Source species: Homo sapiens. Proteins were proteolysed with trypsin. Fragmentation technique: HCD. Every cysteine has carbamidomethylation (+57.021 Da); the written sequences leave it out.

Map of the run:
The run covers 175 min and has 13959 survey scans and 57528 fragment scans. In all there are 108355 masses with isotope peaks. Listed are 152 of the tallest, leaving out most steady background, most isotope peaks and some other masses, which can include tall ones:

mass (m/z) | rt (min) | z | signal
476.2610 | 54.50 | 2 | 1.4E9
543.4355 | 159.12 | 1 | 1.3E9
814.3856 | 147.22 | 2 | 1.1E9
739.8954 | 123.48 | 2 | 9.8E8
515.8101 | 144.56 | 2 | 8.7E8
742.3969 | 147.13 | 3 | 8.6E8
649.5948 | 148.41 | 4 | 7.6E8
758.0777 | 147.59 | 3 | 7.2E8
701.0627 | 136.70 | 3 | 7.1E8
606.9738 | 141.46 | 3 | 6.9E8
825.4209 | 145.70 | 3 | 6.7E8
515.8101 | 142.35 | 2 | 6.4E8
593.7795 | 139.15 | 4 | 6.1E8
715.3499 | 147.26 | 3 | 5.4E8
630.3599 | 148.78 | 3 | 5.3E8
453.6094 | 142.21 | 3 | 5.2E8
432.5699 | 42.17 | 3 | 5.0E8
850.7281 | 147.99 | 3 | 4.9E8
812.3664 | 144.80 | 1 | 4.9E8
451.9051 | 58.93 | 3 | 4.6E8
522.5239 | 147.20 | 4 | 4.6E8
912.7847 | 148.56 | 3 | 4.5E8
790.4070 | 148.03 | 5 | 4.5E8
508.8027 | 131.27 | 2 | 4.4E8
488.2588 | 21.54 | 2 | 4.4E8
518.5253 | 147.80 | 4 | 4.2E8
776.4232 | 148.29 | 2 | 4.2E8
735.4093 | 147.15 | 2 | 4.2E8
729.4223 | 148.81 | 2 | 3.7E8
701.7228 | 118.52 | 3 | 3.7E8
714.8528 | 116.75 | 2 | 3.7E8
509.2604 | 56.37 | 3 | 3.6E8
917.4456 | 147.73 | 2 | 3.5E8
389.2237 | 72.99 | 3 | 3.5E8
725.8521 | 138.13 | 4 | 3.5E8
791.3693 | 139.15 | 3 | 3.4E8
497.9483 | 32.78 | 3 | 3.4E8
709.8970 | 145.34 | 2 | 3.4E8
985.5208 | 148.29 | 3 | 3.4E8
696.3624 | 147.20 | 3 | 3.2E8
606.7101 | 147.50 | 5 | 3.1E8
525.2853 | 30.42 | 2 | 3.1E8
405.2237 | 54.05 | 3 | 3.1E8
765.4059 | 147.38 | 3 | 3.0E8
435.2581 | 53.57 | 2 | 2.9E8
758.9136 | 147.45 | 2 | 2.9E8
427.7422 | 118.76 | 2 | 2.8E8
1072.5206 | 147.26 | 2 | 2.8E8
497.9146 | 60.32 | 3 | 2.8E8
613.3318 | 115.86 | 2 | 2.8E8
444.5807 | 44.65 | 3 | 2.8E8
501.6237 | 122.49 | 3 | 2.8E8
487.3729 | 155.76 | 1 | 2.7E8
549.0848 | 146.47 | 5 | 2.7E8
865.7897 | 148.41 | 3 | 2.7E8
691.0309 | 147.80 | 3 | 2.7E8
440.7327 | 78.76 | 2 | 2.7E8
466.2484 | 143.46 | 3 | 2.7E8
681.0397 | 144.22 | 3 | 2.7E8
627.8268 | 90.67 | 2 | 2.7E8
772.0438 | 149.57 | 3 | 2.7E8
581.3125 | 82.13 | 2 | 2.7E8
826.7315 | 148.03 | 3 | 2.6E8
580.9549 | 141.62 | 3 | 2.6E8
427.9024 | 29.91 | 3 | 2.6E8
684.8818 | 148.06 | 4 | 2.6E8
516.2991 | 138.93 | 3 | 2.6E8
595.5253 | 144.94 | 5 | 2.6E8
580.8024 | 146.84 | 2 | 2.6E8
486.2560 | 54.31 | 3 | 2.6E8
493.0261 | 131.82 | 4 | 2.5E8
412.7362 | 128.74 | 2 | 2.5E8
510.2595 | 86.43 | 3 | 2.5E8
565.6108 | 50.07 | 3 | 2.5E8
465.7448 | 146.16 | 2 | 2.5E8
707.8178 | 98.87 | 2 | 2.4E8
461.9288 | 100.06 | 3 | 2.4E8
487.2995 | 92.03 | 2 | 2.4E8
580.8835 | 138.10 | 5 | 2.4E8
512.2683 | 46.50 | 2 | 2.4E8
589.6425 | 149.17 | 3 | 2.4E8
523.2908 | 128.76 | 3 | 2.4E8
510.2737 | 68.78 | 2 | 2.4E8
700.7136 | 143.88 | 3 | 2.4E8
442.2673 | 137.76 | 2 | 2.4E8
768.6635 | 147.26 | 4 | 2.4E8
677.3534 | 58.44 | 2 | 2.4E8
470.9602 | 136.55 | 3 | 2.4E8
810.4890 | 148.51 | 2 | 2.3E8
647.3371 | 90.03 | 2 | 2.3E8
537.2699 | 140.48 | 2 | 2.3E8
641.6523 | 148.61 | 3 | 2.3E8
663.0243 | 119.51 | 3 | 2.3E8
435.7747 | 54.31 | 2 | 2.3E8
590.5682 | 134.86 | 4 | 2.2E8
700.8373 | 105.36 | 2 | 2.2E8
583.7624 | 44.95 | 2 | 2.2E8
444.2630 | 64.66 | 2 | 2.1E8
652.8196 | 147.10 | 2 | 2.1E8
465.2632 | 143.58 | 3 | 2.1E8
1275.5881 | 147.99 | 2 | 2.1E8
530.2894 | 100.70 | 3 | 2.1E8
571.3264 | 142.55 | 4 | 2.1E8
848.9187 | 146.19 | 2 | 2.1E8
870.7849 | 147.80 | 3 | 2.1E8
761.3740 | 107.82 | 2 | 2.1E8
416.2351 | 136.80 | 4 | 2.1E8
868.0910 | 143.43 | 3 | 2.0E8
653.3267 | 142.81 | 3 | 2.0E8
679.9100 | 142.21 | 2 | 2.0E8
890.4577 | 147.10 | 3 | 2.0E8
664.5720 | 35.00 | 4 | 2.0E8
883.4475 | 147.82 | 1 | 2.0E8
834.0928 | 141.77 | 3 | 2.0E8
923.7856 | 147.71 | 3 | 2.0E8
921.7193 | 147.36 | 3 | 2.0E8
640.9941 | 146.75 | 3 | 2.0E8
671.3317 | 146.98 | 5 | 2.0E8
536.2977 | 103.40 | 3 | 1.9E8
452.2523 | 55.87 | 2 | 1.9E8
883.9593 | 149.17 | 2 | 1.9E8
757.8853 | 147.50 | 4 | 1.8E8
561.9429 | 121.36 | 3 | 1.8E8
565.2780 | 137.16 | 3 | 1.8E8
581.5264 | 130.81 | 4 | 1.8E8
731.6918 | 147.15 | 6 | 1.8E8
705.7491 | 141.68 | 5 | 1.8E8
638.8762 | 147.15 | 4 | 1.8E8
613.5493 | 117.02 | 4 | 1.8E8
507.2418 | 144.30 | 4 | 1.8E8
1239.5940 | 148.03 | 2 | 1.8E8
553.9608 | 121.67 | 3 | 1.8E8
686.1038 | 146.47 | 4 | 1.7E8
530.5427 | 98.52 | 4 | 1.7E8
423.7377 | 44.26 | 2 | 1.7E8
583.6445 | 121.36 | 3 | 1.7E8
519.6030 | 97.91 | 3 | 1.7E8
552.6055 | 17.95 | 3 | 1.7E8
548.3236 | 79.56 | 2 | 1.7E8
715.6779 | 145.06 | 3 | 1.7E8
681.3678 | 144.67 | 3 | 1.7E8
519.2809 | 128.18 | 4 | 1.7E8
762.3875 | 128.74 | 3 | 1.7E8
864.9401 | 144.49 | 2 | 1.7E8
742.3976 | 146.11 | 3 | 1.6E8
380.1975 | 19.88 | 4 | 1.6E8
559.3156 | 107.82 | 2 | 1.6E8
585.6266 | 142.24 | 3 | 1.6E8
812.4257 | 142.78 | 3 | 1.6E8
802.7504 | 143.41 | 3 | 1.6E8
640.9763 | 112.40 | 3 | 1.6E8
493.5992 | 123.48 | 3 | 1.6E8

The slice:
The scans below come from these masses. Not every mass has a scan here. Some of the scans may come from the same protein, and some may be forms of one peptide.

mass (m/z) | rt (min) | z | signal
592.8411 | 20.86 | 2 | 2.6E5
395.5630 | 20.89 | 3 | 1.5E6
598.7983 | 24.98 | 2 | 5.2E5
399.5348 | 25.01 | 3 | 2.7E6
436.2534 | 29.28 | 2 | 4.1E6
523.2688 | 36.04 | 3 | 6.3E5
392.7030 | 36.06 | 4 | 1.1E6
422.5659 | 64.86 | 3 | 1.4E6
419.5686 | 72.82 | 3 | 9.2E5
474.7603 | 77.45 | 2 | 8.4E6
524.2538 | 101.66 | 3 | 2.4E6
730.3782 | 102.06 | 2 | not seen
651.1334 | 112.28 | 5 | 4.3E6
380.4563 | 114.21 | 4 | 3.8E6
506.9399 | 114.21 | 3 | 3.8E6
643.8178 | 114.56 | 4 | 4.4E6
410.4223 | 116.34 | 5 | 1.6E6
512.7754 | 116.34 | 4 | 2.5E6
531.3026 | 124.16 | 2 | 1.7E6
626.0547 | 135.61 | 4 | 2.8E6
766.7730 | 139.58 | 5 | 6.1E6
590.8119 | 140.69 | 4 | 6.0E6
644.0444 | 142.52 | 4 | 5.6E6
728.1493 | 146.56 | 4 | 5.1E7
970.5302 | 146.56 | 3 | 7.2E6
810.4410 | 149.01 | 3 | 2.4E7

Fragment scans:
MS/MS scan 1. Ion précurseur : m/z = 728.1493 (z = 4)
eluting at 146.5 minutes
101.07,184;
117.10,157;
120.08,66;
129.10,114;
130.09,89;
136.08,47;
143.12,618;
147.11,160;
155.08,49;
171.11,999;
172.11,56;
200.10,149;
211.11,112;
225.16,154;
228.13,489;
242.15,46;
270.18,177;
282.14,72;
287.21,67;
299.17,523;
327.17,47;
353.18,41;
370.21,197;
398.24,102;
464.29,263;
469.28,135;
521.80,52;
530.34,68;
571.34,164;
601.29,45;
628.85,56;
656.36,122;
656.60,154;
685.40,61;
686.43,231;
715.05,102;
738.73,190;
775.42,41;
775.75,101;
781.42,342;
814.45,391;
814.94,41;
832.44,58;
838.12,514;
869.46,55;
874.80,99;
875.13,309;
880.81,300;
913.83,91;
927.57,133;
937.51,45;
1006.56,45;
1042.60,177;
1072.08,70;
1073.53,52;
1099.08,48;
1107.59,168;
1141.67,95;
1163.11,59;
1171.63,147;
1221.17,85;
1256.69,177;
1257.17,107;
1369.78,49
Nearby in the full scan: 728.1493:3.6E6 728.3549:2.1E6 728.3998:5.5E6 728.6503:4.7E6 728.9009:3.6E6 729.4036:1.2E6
Peak identities:
147.11: y1
530.34: y4
686.43: y6
927.57: y8
464.29: y8 2+
1042.60: y9
521.80: y9 2+
1141.67: y10
571.34: y10 2+
1256.69: y11
628.85: y11 2+
1369.78: y12
685.40: y12 2+
814.94: y14 2+
1006.56: y17 2+
1072.08: y18 2+
715.05: y18 3+
1107.59: y19 2+
738.73: y19 3+
1171.63: y20 2+
781.42: y20 3+
1221.17: y21 2+
814.45: y21 3+
838.12: y22 3+
880.81: y23 3+
913.83: y24 3+
937.51: y25 3+
171.11: b2
270.18: b3
398.24: b4
469.28: b5
129.10: y1-H2O
130.09: y1-NH3
1099.08: y19-NH3 2+
1163.11: y20-NH3 2+
143.12: a2
172.11: int QA-CO
200.10: int QA
228.13: int VQ
242.15: int LQ
299.17: int AVQ
370.21: int AVQA
101.07: imm(Q)
Candidates:
1. VAVQAVQAMNRICVLDVDLQGVRNIK (99%)
Protein: Guanylate kinase (GUK1, Q16774)

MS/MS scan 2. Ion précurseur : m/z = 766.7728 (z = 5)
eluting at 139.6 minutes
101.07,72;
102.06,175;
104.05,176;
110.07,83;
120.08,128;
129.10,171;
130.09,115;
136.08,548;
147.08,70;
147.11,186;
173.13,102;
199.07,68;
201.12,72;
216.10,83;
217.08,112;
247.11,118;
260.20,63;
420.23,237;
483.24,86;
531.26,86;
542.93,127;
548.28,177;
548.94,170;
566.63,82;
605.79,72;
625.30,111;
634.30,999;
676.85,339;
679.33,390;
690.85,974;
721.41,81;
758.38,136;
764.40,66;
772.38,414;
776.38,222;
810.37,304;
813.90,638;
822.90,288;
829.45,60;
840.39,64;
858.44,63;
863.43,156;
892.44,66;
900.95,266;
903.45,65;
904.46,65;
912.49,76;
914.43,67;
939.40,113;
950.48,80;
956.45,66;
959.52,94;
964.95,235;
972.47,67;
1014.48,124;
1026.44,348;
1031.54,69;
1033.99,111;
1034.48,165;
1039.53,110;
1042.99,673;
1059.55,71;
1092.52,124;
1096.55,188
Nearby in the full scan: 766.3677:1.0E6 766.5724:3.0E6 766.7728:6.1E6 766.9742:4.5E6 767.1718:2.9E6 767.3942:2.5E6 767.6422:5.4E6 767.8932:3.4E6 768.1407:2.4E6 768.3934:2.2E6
Peak identities:
147.11: y1
260.20: y2
420.23: y3
548.28: y4
679.33: y5
810.37: y6
939.40: y7
1026.44: y8
914.43: y15 2+
964.95: y16 2+
1014.48: y17 2+
1042.99: y18 2+
1092.52: y19 2+
721.41: b6
483.24: b8 2+
605.79: b11 2+
634.30: b12 2+
690.85: b13 2+
772.38: b14 2+
822.90: b15 2+
548.94: b15 3+
900.95: b17 2+
950.48: b18 2+
129.10: y1-H2O
130.09: y1-NH3
531.26: y4-NH3
1033.99: y18-H2O 2+
1034.48: y18-NH3 2+
625.30: b12-H2O 2+
813.90: b15-H2O 2+
863.43: b16-H2O 2+
173.13: int TV-CO
199.07: int ES-H2O
201.12: int TV
216.10: int NT
217.08: int ES
101.07: imm(Q)
102.06: imm(E)
104.05: imm(M)
110.07: imm(H)
136.08: imm(Y)
Candidates:
1. SNIRIHEDSTGGIYTVGVTTRTVNTESEMMQCLK isolated at M+2 (99%)
Protein: Kinesin-like protein KIF21A (KIF21A, Q7Z4S6)

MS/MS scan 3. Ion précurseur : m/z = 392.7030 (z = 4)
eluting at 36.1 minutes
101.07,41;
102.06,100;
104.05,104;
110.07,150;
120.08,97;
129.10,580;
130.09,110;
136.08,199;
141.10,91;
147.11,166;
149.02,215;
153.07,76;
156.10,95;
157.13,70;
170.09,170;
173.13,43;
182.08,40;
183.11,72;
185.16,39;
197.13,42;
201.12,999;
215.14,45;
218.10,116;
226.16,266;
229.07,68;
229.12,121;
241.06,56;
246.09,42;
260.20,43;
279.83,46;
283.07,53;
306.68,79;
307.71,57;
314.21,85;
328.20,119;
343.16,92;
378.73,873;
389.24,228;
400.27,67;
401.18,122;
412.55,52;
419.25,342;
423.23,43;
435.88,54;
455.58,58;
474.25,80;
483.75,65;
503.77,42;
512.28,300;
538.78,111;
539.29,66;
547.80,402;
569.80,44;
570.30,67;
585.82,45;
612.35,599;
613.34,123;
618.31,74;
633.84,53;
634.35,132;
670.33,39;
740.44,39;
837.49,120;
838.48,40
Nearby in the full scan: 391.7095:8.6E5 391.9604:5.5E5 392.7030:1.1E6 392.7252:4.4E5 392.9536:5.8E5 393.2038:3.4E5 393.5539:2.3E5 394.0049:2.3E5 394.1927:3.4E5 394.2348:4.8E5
Peak identities:
147.11: y1
400.27: y3
612.35: y5
306.68: y5 2+
740.44: y6
837.49: y7
419.25: y7 2+
279.83: y7 3+
512.28: y9 2+
547.80: y10 2+
229.12: b2
343.16: b3
129.10: y1-H2O
130.09: y1-NH3
226.16: y2-H2O
503.77: y9-NH3 2+
539.29: y10-NH3 2+
201.12: a2
218.10: int NM-CO
246.09: int NM
102.06: imm(E)
104.05: imm(M)
Candidates:
1. DINMAGEPKPDRPK (99%)
Protein: RNA-binding protein Raly (RALY, Q9UKM9)

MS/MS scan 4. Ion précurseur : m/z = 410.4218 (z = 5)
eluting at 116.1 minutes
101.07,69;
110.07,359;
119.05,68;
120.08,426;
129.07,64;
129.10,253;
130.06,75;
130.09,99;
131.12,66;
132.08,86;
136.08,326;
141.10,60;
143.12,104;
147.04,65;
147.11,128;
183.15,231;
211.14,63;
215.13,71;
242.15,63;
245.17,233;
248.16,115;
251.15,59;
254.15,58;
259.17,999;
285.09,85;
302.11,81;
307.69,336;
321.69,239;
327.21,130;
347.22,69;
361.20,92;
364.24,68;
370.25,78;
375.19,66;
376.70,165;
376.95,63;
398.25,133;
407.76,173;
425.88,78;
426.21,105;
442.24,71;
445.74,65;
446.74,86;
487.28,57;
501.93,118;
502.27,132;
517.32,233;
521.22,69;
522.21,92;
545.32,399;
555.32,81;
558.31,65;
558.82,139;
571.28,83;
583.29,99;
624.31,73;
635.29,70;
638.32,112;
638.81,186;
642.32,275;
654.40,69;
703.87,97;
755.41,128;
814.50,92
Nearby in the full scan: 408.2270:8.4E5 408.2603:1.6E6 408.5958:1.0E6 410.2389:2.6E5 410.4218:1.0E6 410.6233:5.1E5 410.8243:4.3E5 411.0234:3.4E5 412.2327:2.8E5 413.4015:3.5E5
Peak identities:
147.11: y1
248.16: y2
442.24: y4
571.28: y5
642.32: y6
755.41: y7
446.74: y8 2+
583.29: y10 2+
703.87: y12 2+
501.93: y13 3+
327.21: b3
398.25: b4
545.32: b5
321.69: b6 2+
129.10: y1-H2O
130.09: y1-NH3
624.31: y6-H2O
638.32: y11-H2O 2+
638.81: y11-NH3 2+
143.12: a2
370.25: a4
517.32: a5
364.24: int IHI
101.07: imm(Q)
110.07: imm(H)
120.08: imm(F)
Candidates:
1. GIRAFPLQCIHIAEGHTK (99%)
Protein: Kinesin-like protein KIF21A (KIF21A, Q7Z4S6)

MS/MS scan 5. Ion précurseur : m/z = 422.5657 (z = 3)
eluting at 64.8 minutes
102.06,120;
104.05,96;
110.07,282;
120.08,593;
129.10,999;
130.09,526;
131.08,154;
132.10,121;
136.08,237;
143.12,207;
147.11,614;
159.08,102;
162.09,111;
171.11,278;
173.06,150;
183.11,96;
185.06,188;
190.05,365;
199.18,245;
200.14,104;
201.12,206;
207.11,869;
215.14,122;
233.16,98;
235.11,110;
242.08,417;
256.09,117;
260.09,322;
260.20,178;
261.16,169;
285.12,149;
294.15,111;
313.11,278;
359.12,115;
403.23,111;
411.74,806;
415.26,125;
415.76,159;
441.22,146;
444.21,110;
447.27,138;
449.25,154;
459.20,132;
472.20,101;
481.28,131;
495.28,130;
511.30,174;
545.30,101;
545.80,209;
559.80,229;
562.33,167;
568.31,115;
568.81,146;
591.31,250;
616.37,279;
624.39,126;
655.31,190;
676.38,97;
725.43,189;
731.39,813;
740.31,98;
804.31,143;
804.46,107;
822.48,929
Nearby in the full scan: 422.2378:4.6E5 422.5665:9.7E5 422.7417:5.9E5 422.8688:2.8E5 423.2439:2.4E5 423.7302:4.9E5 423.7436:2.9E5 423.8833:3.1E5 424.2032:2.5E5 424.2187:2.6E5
Peak identities:
147.11: y1
261.16: y2
131.08: y2 2+
511.30: y4
624.39: y5
725.43: y6
822.48: y7
411.74: y7 2+
447.27: y8 2+
171.11: b2
444.21: b5
129.10: y1-H2O
130.09: y1-NH3
804.46: y7-H2O
403.23: y7-NH3 2+
143.12: a2
242.08: int GDS-H2O
260.09: int GDS
449.25: int PTLH
562.33: int PTLHL
676.38: int PTLHLN
110.07: imm(H)
Candidates:
1. LGDSAPTLHLNK (99%)
Protein: Arf-GAP domain and FG repeat-containing protein 1 (AGFG1, P52594)

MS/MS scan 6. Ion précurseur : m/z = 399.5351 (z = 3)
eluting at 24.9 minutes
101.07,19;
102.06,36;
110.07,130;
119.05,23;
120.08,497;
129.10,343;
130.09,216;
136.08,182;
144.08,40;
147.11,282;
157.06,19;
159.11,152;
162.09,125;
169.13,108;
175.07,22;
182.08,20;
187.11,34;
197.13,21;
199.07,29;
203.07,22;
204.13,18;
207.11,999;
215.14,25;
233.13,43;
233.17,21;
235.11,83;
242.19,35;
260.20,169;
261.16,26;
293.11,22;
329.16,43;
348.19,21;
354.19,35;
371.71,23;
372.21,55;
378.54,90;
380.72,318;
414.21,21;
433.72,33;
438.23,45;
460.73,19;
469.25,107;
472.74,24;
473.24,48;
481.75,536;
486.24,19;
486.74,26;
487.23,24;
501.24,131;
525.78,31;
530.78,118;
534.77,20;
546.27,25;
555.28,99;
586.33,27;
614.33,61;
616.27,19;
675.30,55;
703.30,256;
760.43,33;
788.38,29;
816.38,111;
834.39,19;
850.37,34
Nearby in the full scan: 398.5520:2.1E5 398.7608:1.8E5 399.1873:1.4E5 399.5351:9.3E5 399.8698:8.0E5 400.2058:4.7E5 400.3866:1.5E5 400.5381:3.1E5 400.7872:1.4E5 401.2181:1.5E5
Peak identities:
147.11: y1
260.20: y2
760.43: y6
380.72: y6 2+
438.23: y7 2+
481.75: y8 2+
555.28: y9 2+
235.11: b2
129.10: y1-H2O
130.09: y1-NH3
242.19: y2-H2O
371.71: y6-H2O 2+
472.74: y8-H2O 2+
546.27: y9-H2O 2+
207.11: a2
175.07: int SD-CO
203.07: int SD
501.24: int QRSE
101.07: imm(Q)
102.06: imm(E)
120.08: imm(F)
Candidates:
1. SFSDQRSELK (95%)
Protein: Isoform Mitochondrial of Lysine--tRNA ligase (KARS1, Q15046-2)

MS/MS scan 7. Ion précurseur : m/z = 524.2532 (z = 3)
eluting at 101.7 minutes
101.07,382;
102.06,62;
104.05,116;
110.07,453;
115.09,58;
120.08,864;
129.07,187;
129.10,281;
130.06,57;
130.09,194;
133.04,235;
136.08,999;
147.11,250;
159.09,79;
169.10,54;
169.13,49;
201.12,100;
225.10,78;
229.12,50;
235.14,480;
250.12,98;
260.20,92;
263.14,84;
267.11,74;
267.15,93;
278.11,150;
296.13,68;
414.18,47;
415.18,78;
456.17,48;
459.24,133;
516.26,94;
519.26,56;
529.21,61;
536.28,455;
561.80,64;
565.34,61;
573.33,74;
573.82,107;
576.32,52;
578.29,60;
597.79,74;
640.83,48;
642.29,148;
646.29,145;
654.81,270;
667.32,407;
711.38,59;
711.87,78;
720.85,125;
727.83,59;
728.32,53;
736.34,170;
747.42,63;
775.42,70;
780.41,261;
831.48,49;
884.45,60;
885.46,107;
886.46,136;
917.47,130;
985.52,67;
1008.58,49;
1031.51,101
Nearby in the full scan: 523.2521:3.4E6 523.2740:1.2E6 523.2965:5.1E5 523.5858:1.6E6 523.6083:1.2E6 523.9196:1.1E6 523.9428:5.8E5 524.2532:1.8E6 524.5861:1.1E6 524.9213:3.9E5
Peak identities:
536.28: y4
667.32: y5
780.41: y6
917.47: y7
459.24: y7 2+
1031.51: y8
516.26: y8 2+
597.79: y9 2+
654.81: y10 2+
736.34: y11 2+
263.14: b2
646.29: y10-NH3 2+
727.83: y11-NH3 2+
235.14: a2
250.12: int YN-CO
278.11: int YN
529.21: int NYNH
104.05: imm(M)
110.07: imm(H)
136.08: imm(Y)
Candidates:
1. VYNYNHLMPTRY (99%)
Protein: Large ribosomal subunit protein eL27 (RPL27, P61353)

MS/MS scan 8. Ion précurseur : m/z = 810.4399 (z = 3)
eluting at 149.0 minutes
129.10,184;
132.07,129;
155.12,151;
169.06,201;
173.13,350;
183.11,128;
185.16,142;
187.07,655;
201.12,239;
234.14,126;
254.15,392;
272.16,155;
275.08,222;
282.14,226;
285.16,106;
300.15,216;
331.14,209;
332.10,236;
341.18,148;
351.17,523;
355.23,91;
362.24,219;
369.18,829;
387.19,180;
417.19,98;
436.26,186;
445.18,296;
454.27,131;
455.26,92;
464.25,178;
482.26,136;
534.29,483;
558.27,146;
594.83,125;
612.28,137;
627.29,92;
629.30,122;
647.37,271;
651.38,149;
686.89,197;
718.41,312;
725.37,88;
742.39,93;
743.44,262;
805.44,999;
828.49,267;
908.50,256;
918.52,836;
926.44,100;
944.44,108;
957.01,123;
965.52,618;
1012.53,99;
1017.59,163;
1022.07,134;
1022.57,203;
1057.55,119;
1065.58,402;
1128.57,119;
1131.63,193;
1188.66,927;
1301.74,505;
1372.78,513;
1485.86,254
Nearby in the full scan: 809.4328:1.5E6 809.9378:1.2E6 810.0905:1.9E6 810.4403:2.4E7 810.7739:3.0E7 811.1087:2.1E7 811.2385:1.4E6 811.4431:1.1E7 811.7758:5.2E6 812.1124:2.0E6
Peak identities:
234.14: y2
362.24: y3
534.29: y5
647.37: y6
718.41: y7
805.44: y8
918.52: y9
1017.59: y10
1131.63: y11
1188.66: y12
594.83: y12 2+
1301.74: y13
651.38: y13 2+
1372.78: y14
686.89: y14 2+
1485.86: y15
743.44: y15 2+
828.49: y17 2+
908.50: y18 2+
965.52: y19 2+
1022.07: y20 2+
1065.58: y21 2+
187.07: b2
300.15: b3
387.19: b4
944.44: b9
1128.57: b11
129.10: y1-H2O
957.01: y19-NH3 2+
169.06: b2-H2O
282.14: b3-H2O
369.18: b4-H2O
482.26: b5-H2O
926.44: b9-H2O
272.16: a3
173.13: int IS-CO
183.11: int IS-H2O
201.12: int IS
275.08: int NC
285.16: int LGN
331.14: int CGL
332.10: int NCG
355.23: int GLLA
445.18: int INCG
1022.57: y20 2+ isotope
Candidates:
1. EGISINCGLLALGNVISALGDKSK (99%)
Protein: Kinesin-like protein KIF21A (KIF21A, Q7Z4S6)

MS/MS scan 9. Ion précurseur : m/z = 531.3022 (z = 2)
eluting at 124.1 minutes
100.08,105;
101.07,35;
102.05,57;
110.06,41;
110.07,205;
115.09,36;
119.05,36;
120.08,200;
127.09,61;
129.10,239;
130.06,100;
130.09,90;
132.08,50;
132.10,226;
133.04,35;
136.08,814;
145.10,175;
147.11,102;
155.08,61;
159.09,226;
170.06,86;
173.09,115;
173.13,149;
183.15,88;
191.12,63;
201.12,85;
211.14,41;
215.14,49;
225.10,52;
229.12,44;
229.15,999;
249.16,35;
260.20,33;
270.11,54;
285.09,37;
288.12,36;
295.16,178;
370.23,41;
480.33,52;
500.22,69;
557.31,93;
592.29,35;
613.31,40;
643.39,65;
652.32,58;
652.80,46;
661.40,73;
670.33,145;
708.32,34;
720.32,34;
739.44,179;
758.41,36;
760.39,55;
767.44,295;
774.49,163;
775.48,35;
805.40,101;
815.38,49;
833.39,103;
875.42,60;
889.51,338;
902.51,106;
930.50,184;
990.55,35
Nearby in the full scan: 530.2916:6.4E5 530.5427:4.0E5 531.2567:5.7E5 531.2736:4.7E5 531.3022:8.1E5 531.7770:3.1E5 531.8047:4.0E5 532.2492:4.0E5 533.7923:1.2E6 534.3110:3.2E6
Peak identities:
132.10: y1
295.16: y2
661.40: y5
774.49: y6
889.51: y7
990.55: y8
173.09: b2
288.12: b3
557.31: b5
767.44: b7
930.50: b8
155.08: b2-H2O
270.11: b3-H2O
145.10: a2
739.44: a7
902.51: a8
480.33: int LRPI
136.08: imm(Y)
Candidates:
1. ATDLRPIYI (99%)
Protein: Guanylate kinase (GUK1, Q16774)

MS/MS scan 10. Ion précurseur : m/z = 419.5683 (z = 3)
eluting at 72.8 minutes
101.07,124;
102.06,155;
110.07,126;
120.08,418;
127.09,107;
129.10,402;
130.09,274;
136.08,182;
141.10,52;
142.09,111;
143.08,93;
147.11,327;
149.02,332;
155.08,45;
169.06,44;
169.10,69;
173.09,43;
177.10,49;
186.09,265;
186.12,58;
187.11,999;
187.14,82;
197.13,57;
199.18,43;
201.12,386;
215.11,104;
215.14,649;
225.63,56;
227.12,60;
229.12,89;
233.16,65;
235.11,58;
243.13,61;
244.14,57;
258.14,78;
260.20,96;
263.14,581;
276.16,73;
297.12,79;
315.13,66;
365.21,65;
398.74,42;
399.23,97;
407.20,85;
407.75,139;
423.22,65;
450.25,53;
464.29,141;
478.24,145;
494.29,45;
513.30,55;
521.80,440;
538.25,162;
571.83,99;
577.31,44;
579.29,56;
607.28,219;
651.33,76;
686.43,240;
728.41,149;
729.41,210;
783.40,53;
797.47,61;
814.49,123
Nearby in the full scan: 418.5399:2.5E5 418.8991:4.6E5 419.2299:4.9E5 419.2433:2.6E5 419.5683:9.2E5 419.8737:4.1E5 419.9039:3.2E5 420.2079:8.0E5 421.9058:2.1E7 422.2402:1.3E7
Relative to scan 1, the neutral mass is about 1652.89 Da lighter. Recurring here: that scan's y1, y6, y8 2+ and y9 2+.
Peak identities:
147.11: y1
260.20: y2
686.43: y6
814.49: y7
407.75: y7 2+
464.29: y8 2+
521.80: y9 2+
129.10: y1-H2O
130.09: y1-NH3
797.47: y7-NH3
399.23: y7-NH3 2+
187.11: a2
101.07: imm(Q)
Candidates:
1. DVDLQGVRNIK (99%)
Protein: Guanylate kinase (GUK1, Q16774)

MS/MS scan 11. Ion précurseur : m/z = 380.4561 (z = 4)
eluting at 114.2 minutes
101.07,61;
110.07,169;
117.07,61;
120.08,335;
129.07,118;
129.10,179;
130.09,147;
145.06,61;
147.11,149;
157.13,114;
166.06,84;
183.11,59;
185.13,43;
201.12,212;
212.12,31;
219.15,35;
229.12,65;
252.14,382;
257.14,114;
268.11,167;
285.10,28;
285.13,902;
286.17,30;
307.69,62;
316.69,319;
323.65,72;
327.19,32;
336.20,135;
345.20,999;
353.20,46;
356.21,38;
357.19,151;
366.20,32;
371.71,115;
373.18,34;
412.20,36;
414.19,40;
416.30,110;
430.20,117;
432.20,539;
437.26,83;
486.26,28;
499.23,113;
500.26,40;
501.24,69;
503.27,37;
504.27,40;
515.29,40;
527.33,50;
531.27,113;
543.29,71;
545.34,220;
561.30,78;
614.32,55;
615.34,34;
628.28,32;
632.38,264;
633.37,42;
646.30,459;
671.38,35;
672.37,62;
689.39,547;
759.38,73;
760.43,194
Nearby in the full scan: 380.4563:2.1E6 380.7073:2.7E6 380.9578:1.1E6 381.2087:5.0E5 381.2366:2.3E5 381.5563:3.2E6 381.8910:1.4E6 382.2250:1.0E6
Peak identities:
147.11: y1
416.30: y3
545.34: y4
632.38: y5
316.69: y5 2+
689.39: y6
345.20: y6 2+
760.43: y7
437.26: y8 2+
285.13: b2
432.20: b3
531.27: b4
646.30: b5
323.65: b5 2+
759.38: b6
129.10: y1-H2O
130.09: y1-NH3
527.33: y4-H2O
615.34: y5-NH3
307.69: y5-H2O 2+
671.38: y6-H2O
336.20: y6-H2O 2+
371.71: y7-H2O 2+
486.26: y9-NH3 2+
414.19: b3-H2O
257.14: a2
503.27: a4
101.07: int AG-CO
117.07: int GS-CO
129.07: int AG
145.06: int GS
157.13: int LA-CO
185.13: int LA
201.12: int DL-CO
229.12: int DL
373.18: int SER
430.20: int GSER
499.23: int HFVD
110.07: imm(H)
120.08: imm(F)
Candidates:
1. FHFVDLAGSERLK (99%)
Protein: Kinesin-like protein KIF21A (KIF21A, Q7Z4S6) (or a close relative)

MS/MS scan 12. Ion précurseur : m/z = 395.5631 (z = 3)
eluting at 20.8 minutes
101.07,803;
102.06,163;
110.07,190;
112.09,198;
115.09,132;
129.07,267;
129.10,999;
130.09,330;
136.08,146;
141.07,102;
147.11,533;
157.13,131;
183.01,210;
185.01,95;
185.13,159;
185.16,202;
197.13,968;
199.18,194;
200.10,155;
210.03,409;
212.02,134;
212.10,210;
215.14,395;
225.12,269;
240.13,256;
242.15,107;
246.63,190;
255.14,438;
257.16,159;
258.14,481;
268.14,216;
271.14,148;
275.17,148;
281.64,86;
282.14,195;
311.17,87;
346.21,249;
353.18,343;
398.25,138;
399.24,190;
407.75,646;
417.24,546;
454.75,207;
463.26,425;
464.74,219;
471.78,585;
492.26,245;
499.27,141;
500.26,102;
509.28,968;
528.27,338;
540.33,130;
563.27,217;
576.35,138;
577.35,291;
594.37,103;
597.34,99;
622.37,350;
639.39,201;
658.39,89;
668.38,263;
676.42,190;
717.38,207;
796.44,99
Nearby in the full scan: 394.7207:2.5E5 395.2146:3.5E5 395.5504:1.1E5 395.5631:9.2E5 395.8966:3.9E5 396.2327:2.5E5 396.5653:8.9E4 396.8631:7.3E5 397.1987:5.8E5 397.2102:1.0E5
Peak identities:
147.11: y1
275.17: y2
346.21: y3
417.24: y4
658.39: y6
407.75: y7 2+
471.78: y8 2+
129.10: y1-H2O
130.09: y1-NH3
257.16: y2-H2O
258.14: y2-NH3
528.27: y5-NH3
399.24: y7-NH3 2+
463.26: y8-NH3 2+
225.12: b2-H2O
353.18: b3-H2O
509.28: b4-H2O
255.14: b4-H2O 2+
622.37: b5-H2O
102.06: a1
215.14: a2
200.10: int QA
242.15: int LQ
271.14: int QAA
398.25: int LQR
101.07: imm(Q)
112.09: imm(R-NH3)
Candidates:
1. ELQRLQAAQK (99%)
Protein: Kinesin-like protein KIF21A (KIF21A, Q7Z4S6)

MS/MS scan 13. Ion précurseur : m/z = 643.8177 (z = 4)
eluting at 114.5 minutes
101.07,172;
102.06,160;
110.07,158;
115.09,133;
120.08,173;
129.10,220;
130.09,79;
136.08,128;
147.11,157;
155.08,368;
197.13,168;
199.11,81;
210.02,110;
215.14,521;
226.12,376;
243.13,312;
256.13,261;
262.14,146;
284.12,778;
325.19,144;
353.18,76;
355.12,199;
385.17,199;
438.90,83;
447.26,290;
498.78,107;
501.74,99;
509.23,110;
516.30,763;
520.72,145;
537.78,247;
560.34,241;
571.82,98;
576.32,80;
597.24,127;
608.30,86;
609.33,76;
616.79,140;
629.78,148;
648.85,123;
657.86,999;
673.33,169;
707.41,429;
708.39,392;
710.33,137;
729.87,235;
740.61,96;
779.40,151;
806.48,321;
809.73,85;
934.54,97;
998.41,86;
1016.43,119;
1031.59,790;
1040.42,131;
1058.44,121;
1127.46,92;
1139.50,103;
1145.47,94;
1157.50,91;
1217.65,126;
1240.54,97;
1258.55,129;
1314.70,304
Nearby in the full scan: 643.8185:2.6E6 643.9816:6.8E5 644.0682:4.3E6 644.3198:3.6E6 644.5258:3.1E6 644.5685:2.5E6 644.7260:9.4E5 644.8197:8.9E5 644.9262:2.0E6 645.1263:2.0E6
Peak identities:
147.11: y1
262.14: y2
447.26: y4
560.34: y5
707.41: y6
806.48: y7
934.54: y8
1031.59: y9
516.30: y9 2+
1217.65: y11
609.33: y11 2+
1314.70: y12
657.86: y12 2+
438.90: y12 3+
243.13: b2
597.24: b5
710.33: b6
1058.44: b9
1157.50: b10
1258.55: b11
629.78: b11 2+
129.10: y1-H2O
130.09: y1-NH3
571.82: y10-H2O 2+
648.85: y12-H2O 2+
1040.42: b9-H2O
520.72: b9-H2O 2+
1139.50: b10-H2O
1240.54: b11-H2O
215.14: a2
155.08: int PG
199.11: int TP
226.12: int PQ
256.13: int TPG
284.12: int PGE
325.19: int PQV
385.17: int TPGE
509.23: int PGEPQ
608.30: int PGEPQV
101.07: imm(Q)
102.06: imm(E)
110.07: imm(H)
120.08: imm(F)
Candidates:
1. IEGCHICTSVTPGEPQVFLGKDK (99%)
Protein: Kinesin-like protein KIF21A (KIF21A, Q7Z4S6)

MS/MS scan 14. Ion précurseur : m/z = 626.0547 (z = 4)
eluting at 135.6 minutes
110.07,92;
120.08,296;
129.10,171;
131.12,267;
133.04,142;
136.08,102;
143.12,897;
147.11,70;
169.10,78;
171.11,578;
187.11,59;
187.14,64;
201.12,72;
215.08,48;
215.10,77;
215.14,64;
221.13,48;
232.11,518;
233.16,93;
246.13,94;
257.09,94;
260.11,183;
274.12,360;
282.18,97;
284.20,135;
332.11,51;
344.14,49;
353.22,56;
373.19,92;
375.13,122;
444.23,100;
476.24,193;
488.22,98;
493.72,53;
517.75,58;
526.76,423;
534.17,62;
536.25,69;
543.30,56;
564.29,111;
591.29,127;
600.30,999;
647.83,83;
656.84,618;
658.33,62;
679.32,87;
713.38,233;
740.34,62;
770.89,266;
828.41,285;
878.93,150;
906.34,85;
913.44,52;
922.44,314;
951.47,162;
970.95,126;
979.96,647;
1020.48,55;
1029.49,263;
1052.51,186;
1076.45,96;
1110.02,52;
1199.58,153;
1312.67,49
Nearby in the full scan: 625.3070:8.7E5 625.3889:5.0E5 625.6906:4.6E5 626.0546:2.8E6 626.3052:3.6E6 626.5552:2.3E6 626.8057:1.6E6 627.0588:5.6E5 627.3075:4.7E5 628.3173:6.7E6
Peak identities:
147.11: y1
564.29: y4
679.32: y5
951.47: y8
476.24: y8 2+
1052.51: y9
526.76: y9 2+
1199.58: y10
600.30: y10 2+
1312.67: y11
656.84: y11 2+
713.38: y12 2+
770.89: y13 2+
828.41: y14 2+
878.93: y15 2+
922.44: y16 2+
979.96: y17 2+
1029.49: y18 2+
171.11: b2
284.20: b3
444.23: b4
543.30: b5
658.33: b6
1076.45: b10
129.10: y1-H2O
517.75: y9-H2O 2+
591.29: y10-H2O 2+
647.83: y11-H2O 2+
913.44: y16-H2O 2+
970.95: y17-H2O 2+
1020.48: y18-H2O 2+
143.12: a2
187.11: int VD-CO
215.10: int VD
232.11: int CV-CO
246.13: int LC-CO
260.11: int CV
274.12: int LC
332.11: int TDD
344.14: int DDL
373.19: int VLC
375.13: int CVD
488.22: int LCVD
120.08: imm(F)
133.04: imm(C(cam))
Candidates:
1. AVLCVDSTDDLLFTGSKDRTCK (99%)
Protein: Kinesin-like protein KIF21A (KIF21A, Q7Z4S6)

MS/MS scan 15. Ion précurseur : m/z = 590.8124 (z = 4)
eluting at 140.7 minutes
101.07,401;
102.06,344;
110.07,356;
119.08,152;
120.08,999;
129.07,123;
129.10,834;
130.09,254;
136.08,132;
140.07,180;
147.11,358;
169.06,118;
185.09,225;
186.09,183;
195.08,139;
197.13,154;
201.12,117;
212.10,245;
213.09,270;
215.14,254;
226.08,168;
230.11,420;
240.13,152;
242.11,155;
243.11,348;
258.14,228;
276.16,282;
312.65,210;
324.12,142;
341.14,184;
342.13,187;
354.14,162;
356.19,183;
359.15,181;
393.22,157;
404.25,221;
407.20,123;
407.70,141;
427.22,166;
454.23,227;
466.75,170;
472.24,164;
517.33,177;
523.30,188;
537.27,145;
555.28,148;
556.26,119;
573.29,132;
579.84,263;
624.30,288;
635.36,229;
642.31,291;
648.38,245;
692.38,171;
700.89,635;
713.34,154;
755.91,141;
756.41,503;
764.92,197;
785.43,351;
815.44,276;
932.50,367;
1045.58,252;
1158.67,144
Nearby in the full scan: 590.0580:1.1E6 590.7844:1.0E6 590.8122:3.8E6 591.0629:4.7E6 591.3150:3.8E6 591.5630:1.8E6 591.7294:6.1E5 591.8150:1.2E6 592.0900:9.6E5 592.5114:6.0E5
Peak identities:
147.11: y1
276.16: y2
404.25: y3
517.33: y4
648.38: y5
785.43: y6
393.22: y6 2+
932.50: y7
466.75: y7 2+
1045.58: y8
523.30: y8 2+
1158.67: y9
579.84: y9 2+
700.89: y11 2+
764.92: y12 2+
815.44: y13 2+
230.11: b2
359.15: b3
472.24: b4
129.10: y1-H2O
130.09: y1-NH3
258.14: y2-H2O
635.36: y10-NH3 2+
692.38: y11-NH3 2+
755.91: y12-H2O 2+
756.41: y12-NH3 2+
212.10: b2-H2O
213.09: b2-NH3
341.14: b3-H2O
342.13: b3-NH3
454.23: b4-H2O
555.28: b5-H2O
556.26: b5-NH3
642.31: b6-H2O
713.34: b7-H2O
101.07: a1
197.13: int IT-H2O
215.14: int IT
243.11: int QN
356.19: int NQL
102.06: imm(E)
110.07: imm(H)
120.08: imm(F)
Candidates:
1. QTEITSATQNQLLFHMLKEK (99%)
Protein: Kinesin-like protein KIF21A (KIF21A, Q7Z4S6)

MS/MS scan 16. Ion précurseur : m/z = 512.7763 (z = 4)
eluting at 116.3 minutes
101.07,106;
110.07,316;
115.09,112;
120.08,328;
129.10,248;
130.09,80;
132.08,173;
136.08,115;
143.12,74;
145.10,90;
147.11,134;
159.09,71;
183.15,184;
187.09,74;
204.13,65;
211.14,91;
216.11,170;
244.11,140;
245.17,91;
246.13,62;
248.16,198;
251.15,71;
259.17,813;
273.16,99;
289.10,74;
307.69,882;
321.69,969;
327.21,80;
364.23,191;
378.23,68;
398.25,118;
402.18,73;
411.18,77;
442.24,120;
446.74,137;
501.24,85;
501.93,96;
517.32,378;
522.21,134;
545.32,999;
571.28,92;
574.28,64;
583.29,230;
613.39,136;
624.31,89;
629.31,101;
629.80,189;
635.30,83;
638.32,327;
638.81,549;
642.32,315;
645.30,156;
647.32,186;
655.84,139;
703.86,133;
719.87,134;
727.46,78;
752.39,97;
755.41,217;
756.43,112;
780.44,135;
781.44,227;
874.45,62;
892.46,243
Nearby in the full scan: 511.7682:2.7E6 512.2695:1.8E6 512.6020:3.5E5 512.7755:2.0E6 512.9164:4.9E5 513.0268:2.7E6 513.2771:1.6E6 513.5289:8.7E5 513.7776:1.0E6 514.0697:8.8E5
Same neutral mass as scan 4, at another charge and at about the same time. The peaks in common include that scan's y4, y5, y6, y7, y8 2+, y10 2+, y12 2+ and y13 3+.
Peak identities:
147.11: y1
248.16: y2
442.24: y4
571.28: y5
642.32: y6
755.41: y7
892.46: y8
446.74: y8 2+
583.29: y10 2+
647.32: y11 2+
703.86: y12 2+
752.39: y13 2+
501.93: y13 3+
327.21: b3
398.25: b4
545.32: b5
273.16: b5 2+
321.69: b6 2+
378.23: b7 2+
129.10: y1-H2O
130.09: y1-NH3
624.31: y6-H2O
874.45: y8-H2O
638.32: y11-H2O 2+
638.81: y11-NH3 2+
143.12: a2
517.32: a5
183.15: int PL-CO
211.14: int PL
251.15: int IH
289.10: int QC
364.23: int IHI
402.18: int LQC
411.18: int CIH
101.07: imm(Q)
110.07: imm(H)
120.08: imm(F)
Candidates:
1. GIRAFPLQCIHIAEGHTK (99%)
Protein: Kinesin-like protein KIF21A (KIF21A, Q7Z4S6)

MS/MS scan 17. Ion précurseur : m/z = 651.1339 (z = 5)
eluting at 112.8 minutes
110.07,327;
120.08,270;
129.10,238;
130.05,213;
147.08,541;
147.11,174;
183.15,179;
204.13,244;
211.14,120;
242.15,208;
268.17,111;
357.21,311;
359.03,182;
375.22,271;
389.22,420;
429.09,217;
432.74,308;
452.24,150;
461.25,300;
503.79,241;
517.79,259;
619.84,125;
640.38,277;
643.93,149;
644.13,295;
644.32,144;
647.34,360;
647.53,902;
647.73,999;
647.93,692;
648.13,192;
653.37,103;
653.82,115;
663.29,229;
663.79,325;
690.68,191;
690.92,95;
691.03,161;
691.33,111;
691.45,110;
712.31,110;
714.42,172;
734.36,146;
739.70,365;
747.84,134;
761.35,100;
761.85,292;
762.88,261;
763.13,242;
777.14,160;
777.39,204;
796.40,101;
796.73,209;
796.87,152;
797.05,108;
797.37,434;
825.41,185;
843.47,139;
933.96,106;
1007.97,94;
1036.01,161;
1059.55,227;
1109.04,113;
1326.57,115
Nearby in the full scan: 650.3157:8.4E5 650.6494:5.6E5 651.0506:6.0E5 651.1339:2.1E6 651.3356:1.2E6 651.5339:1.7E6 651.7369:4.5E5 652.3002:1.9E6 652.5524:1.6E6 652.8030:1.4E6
Peak identities:
147.11: y1
204.13: y2
690.68: y19 3+
1109.04: y20 2+
739.70: y20 3+
777.39: y21 3+
796.40: y22 3+
825.41: y23 3+
640.38: b5
389.22: b6 2+
432.74: b7 2+
461.25: b8 2+
517.79: b9 2+
129.10: y1-H2O
452.24: b8-H2O 2+
647.34: parent-H2O 5+
647.53: parent-NH3 5+
110.07: imm(H)
120.08: imm(F)
647.73: parent-NH3 5+ isotope
647.93: parent-NH3 5+ 2nd isotope
648.13: parent-NH3 5+ 3rd isotope
796.73: y22 3+ isotope
Candidates:
1. RLLQEHSGIFGFSVSHTTRNPRPGEENGK isolated at M+1 (70%)
2. RLLQEHSGIFGFSVSHTTRNPRPGEEN(deam)GK (20%)
3. another sequence or form (10%)
The extra dalton could be deamidation or an isotope peak.
Protein: Guanylate kinase (GUK1, Q16774)

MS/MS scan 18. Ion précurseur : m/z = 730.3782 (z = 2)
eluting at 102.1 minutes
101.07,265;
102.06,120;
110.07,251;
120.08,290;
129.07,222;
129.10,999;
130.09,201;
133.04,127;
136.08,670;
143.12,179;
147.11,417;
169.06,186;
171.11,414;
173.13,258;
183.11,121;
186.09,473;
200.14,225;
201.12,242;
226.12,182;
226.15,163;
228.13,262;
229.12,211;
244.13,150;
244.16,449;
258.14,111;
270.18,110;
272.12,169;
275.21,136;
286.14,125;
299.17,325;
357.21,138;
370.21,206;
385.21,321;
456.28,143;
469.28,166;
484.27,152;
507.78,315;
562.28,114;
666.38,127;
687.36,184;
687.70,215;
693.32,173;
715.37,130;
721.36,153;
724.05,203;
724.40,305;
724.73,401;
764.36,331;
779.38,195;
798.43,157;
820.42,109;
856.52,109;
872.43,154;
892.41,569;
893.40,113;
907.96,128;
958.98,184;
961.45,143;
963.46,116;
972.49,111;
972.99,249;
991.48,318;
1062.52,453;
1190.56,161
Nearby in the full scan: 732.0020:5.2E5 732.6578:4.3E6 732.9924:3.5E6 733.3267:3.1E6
Relative to scan 1, this peptide measures about 1449.83 Da lighter. The peaks in common include that scan's b2, b3 and b5.
Peak identities:
562.28: y4
693.32: y5
764.36: y6
892.41: y7
991.48: y8
1062.52: y9
171.11: b2
270.18: b3
469.28: b5
143.12: a2
299.17: int AVQ
370.21: int AVQA
101.07: imm(Q)
133.04: imm(C(cam))
Candidates:
1. VAVQAVQAMNRIC (99%)
Protein: Guanylate kinase (GUK1, Q16774)

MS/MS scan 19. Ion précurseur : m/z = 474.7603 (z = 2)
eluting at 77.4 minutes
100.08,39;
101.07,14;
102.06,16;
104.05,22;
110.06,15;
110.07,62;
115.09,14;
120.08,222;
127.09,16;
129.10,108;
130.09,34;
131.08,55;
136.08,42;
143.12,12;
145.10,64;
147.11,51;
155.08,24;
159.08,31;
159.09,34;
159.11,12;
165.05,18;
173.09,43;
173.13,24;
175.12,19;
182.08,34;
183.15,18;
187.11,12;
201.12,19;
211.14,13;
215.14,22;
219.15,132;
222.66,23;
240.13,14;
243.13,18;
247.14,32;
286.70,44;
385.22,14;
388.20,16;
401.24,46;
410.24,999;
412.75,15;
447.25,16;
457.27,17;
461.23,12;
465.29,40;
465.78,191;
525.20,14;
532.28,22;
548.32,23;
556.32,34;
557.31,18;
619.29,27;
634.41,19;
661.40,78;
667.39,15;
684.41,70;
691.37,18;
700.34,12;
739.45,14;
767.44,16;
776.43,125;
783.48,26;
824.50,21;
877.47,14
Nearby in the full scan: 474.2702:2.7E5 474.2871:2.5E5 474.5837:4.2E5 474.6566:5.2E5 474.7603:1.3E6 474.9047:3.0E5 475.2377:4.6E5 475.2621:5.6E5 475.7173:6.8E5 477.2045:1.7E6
Compared with scan 9, the neutral mass is about 113.08 Da lighter. The peaks in common include that scan's b2 and b7. Shifted by that mass: scan 9's y2 to 182.08 (y1 here), y5 to 548.32 (y4 here), y6 to 661.40 (y5 here), y7 to 776.43 (y6 here), y8 to 877.47 (y7 here).
Peak identities:
182.08: y1
548.32: y4
661.40: y5
776.43: y6
877.47: y7
173.09: b2
767.44: b7
155.08: b2-H2O
145.10: a2
739.45: a7
136.08: imm(Y)
Candidates:
1. ATDLRPIY (90%)
Protein: Guanylate kinase (GUK1, Q16774)

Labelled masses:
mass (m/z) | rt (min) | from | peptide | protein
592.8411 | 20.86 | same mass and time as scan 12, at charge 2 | ELQRLQAAQK | KIF21A
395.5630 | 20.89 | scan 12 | ELQRLQAAQK | KIF21A
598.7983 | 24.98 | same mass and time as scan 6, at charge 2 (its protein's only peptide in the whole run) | SFSDQRSELK | KARS1 (rests on one peptide)
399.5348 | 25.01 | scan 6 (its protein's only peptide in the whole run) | SFSDQRSELK | KARS1 (rests on one peptide)
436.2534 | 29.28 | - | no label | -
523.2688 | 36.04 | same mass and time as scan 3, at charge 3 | DINMAGEPKPDRPK | RALY
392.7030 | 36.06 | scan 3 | DINMAGEPKPDRPK | RALY
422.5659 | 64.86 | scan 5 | LGDSAPTLHLNK | AGFG1
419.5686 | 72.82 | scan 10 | DVDLQGVRNIK | GUK1
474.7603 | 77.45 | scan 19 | ATDLRPIY | GUK1
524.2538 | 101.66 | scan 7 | VYNYNHLMPTRY | RPL27
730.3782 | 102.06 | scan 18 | VAVQAVQAMNRIC | GUK1
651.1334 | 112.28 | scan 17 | RLLQEHSGIFGFSVSHTTRNPRPGEENGK isolated at M+1 (uncertain) | GUK1
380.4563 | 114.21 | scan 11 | FHFVDLAGSERLK | KIF21A (or a close relative)
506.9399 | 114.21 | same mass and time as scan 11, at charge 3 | FHFVDLAGSERLK | KIF21A (or a close relative)
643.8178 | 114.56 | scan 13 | IEGCHICTSVTPGEPQVFLGKDK | KIF21A
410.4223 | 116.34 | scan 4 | GIRAFPLQCIHIAEGHTK | KIF21A
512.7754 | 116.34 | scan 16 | GIRAFPLQCIHIAEGHTK | KIF21A
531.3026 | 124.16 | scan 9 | ATDLRPIYI | GUK1
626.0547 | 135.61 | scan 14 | AVLCVDSTDDLLFTGSKDRTCK | KIF21A
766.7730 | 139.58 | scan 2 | SNIRIHEDSTGGIYTVGVTTRTVNTESEMMQCLK isolated at M+2 | KIF21A
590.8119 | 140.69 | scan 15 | QTEITSATQNQLLFHMLKEK | KIF21A
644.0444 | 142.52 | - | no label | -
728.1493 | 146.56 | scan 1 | VAVQAVQAMNRICVLDVDLQGVRNIK | GUK1
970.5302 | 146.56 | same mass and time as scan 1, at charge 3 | VAVQAVQAMNRICVLDVDLQGVRNIK | GUK1
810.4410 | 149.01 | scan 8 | EGISINCGLLALGNVISALGDKSK | KIF21A

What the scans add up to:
- Scans 1, 9, 10, 17, 18 and 19: 6 peptides of Guanylate kinase (GUK1, Q16774). These scans cover residues 23-51 and 86-120 of its 197 residues.
- Scans 2, 4, 8, 11, 12, 13, 14, 15 and 16: 8 peptides of Kinesin-like protein KIF21A (KIF21A, Q7Z4S6). These scans cover residues 25-47, 173-206, 270-282, 293-316, 731-740, 1071-1090 and 1331-1370 of its 1674 residues. 1 of the peptides could also come from a close relative.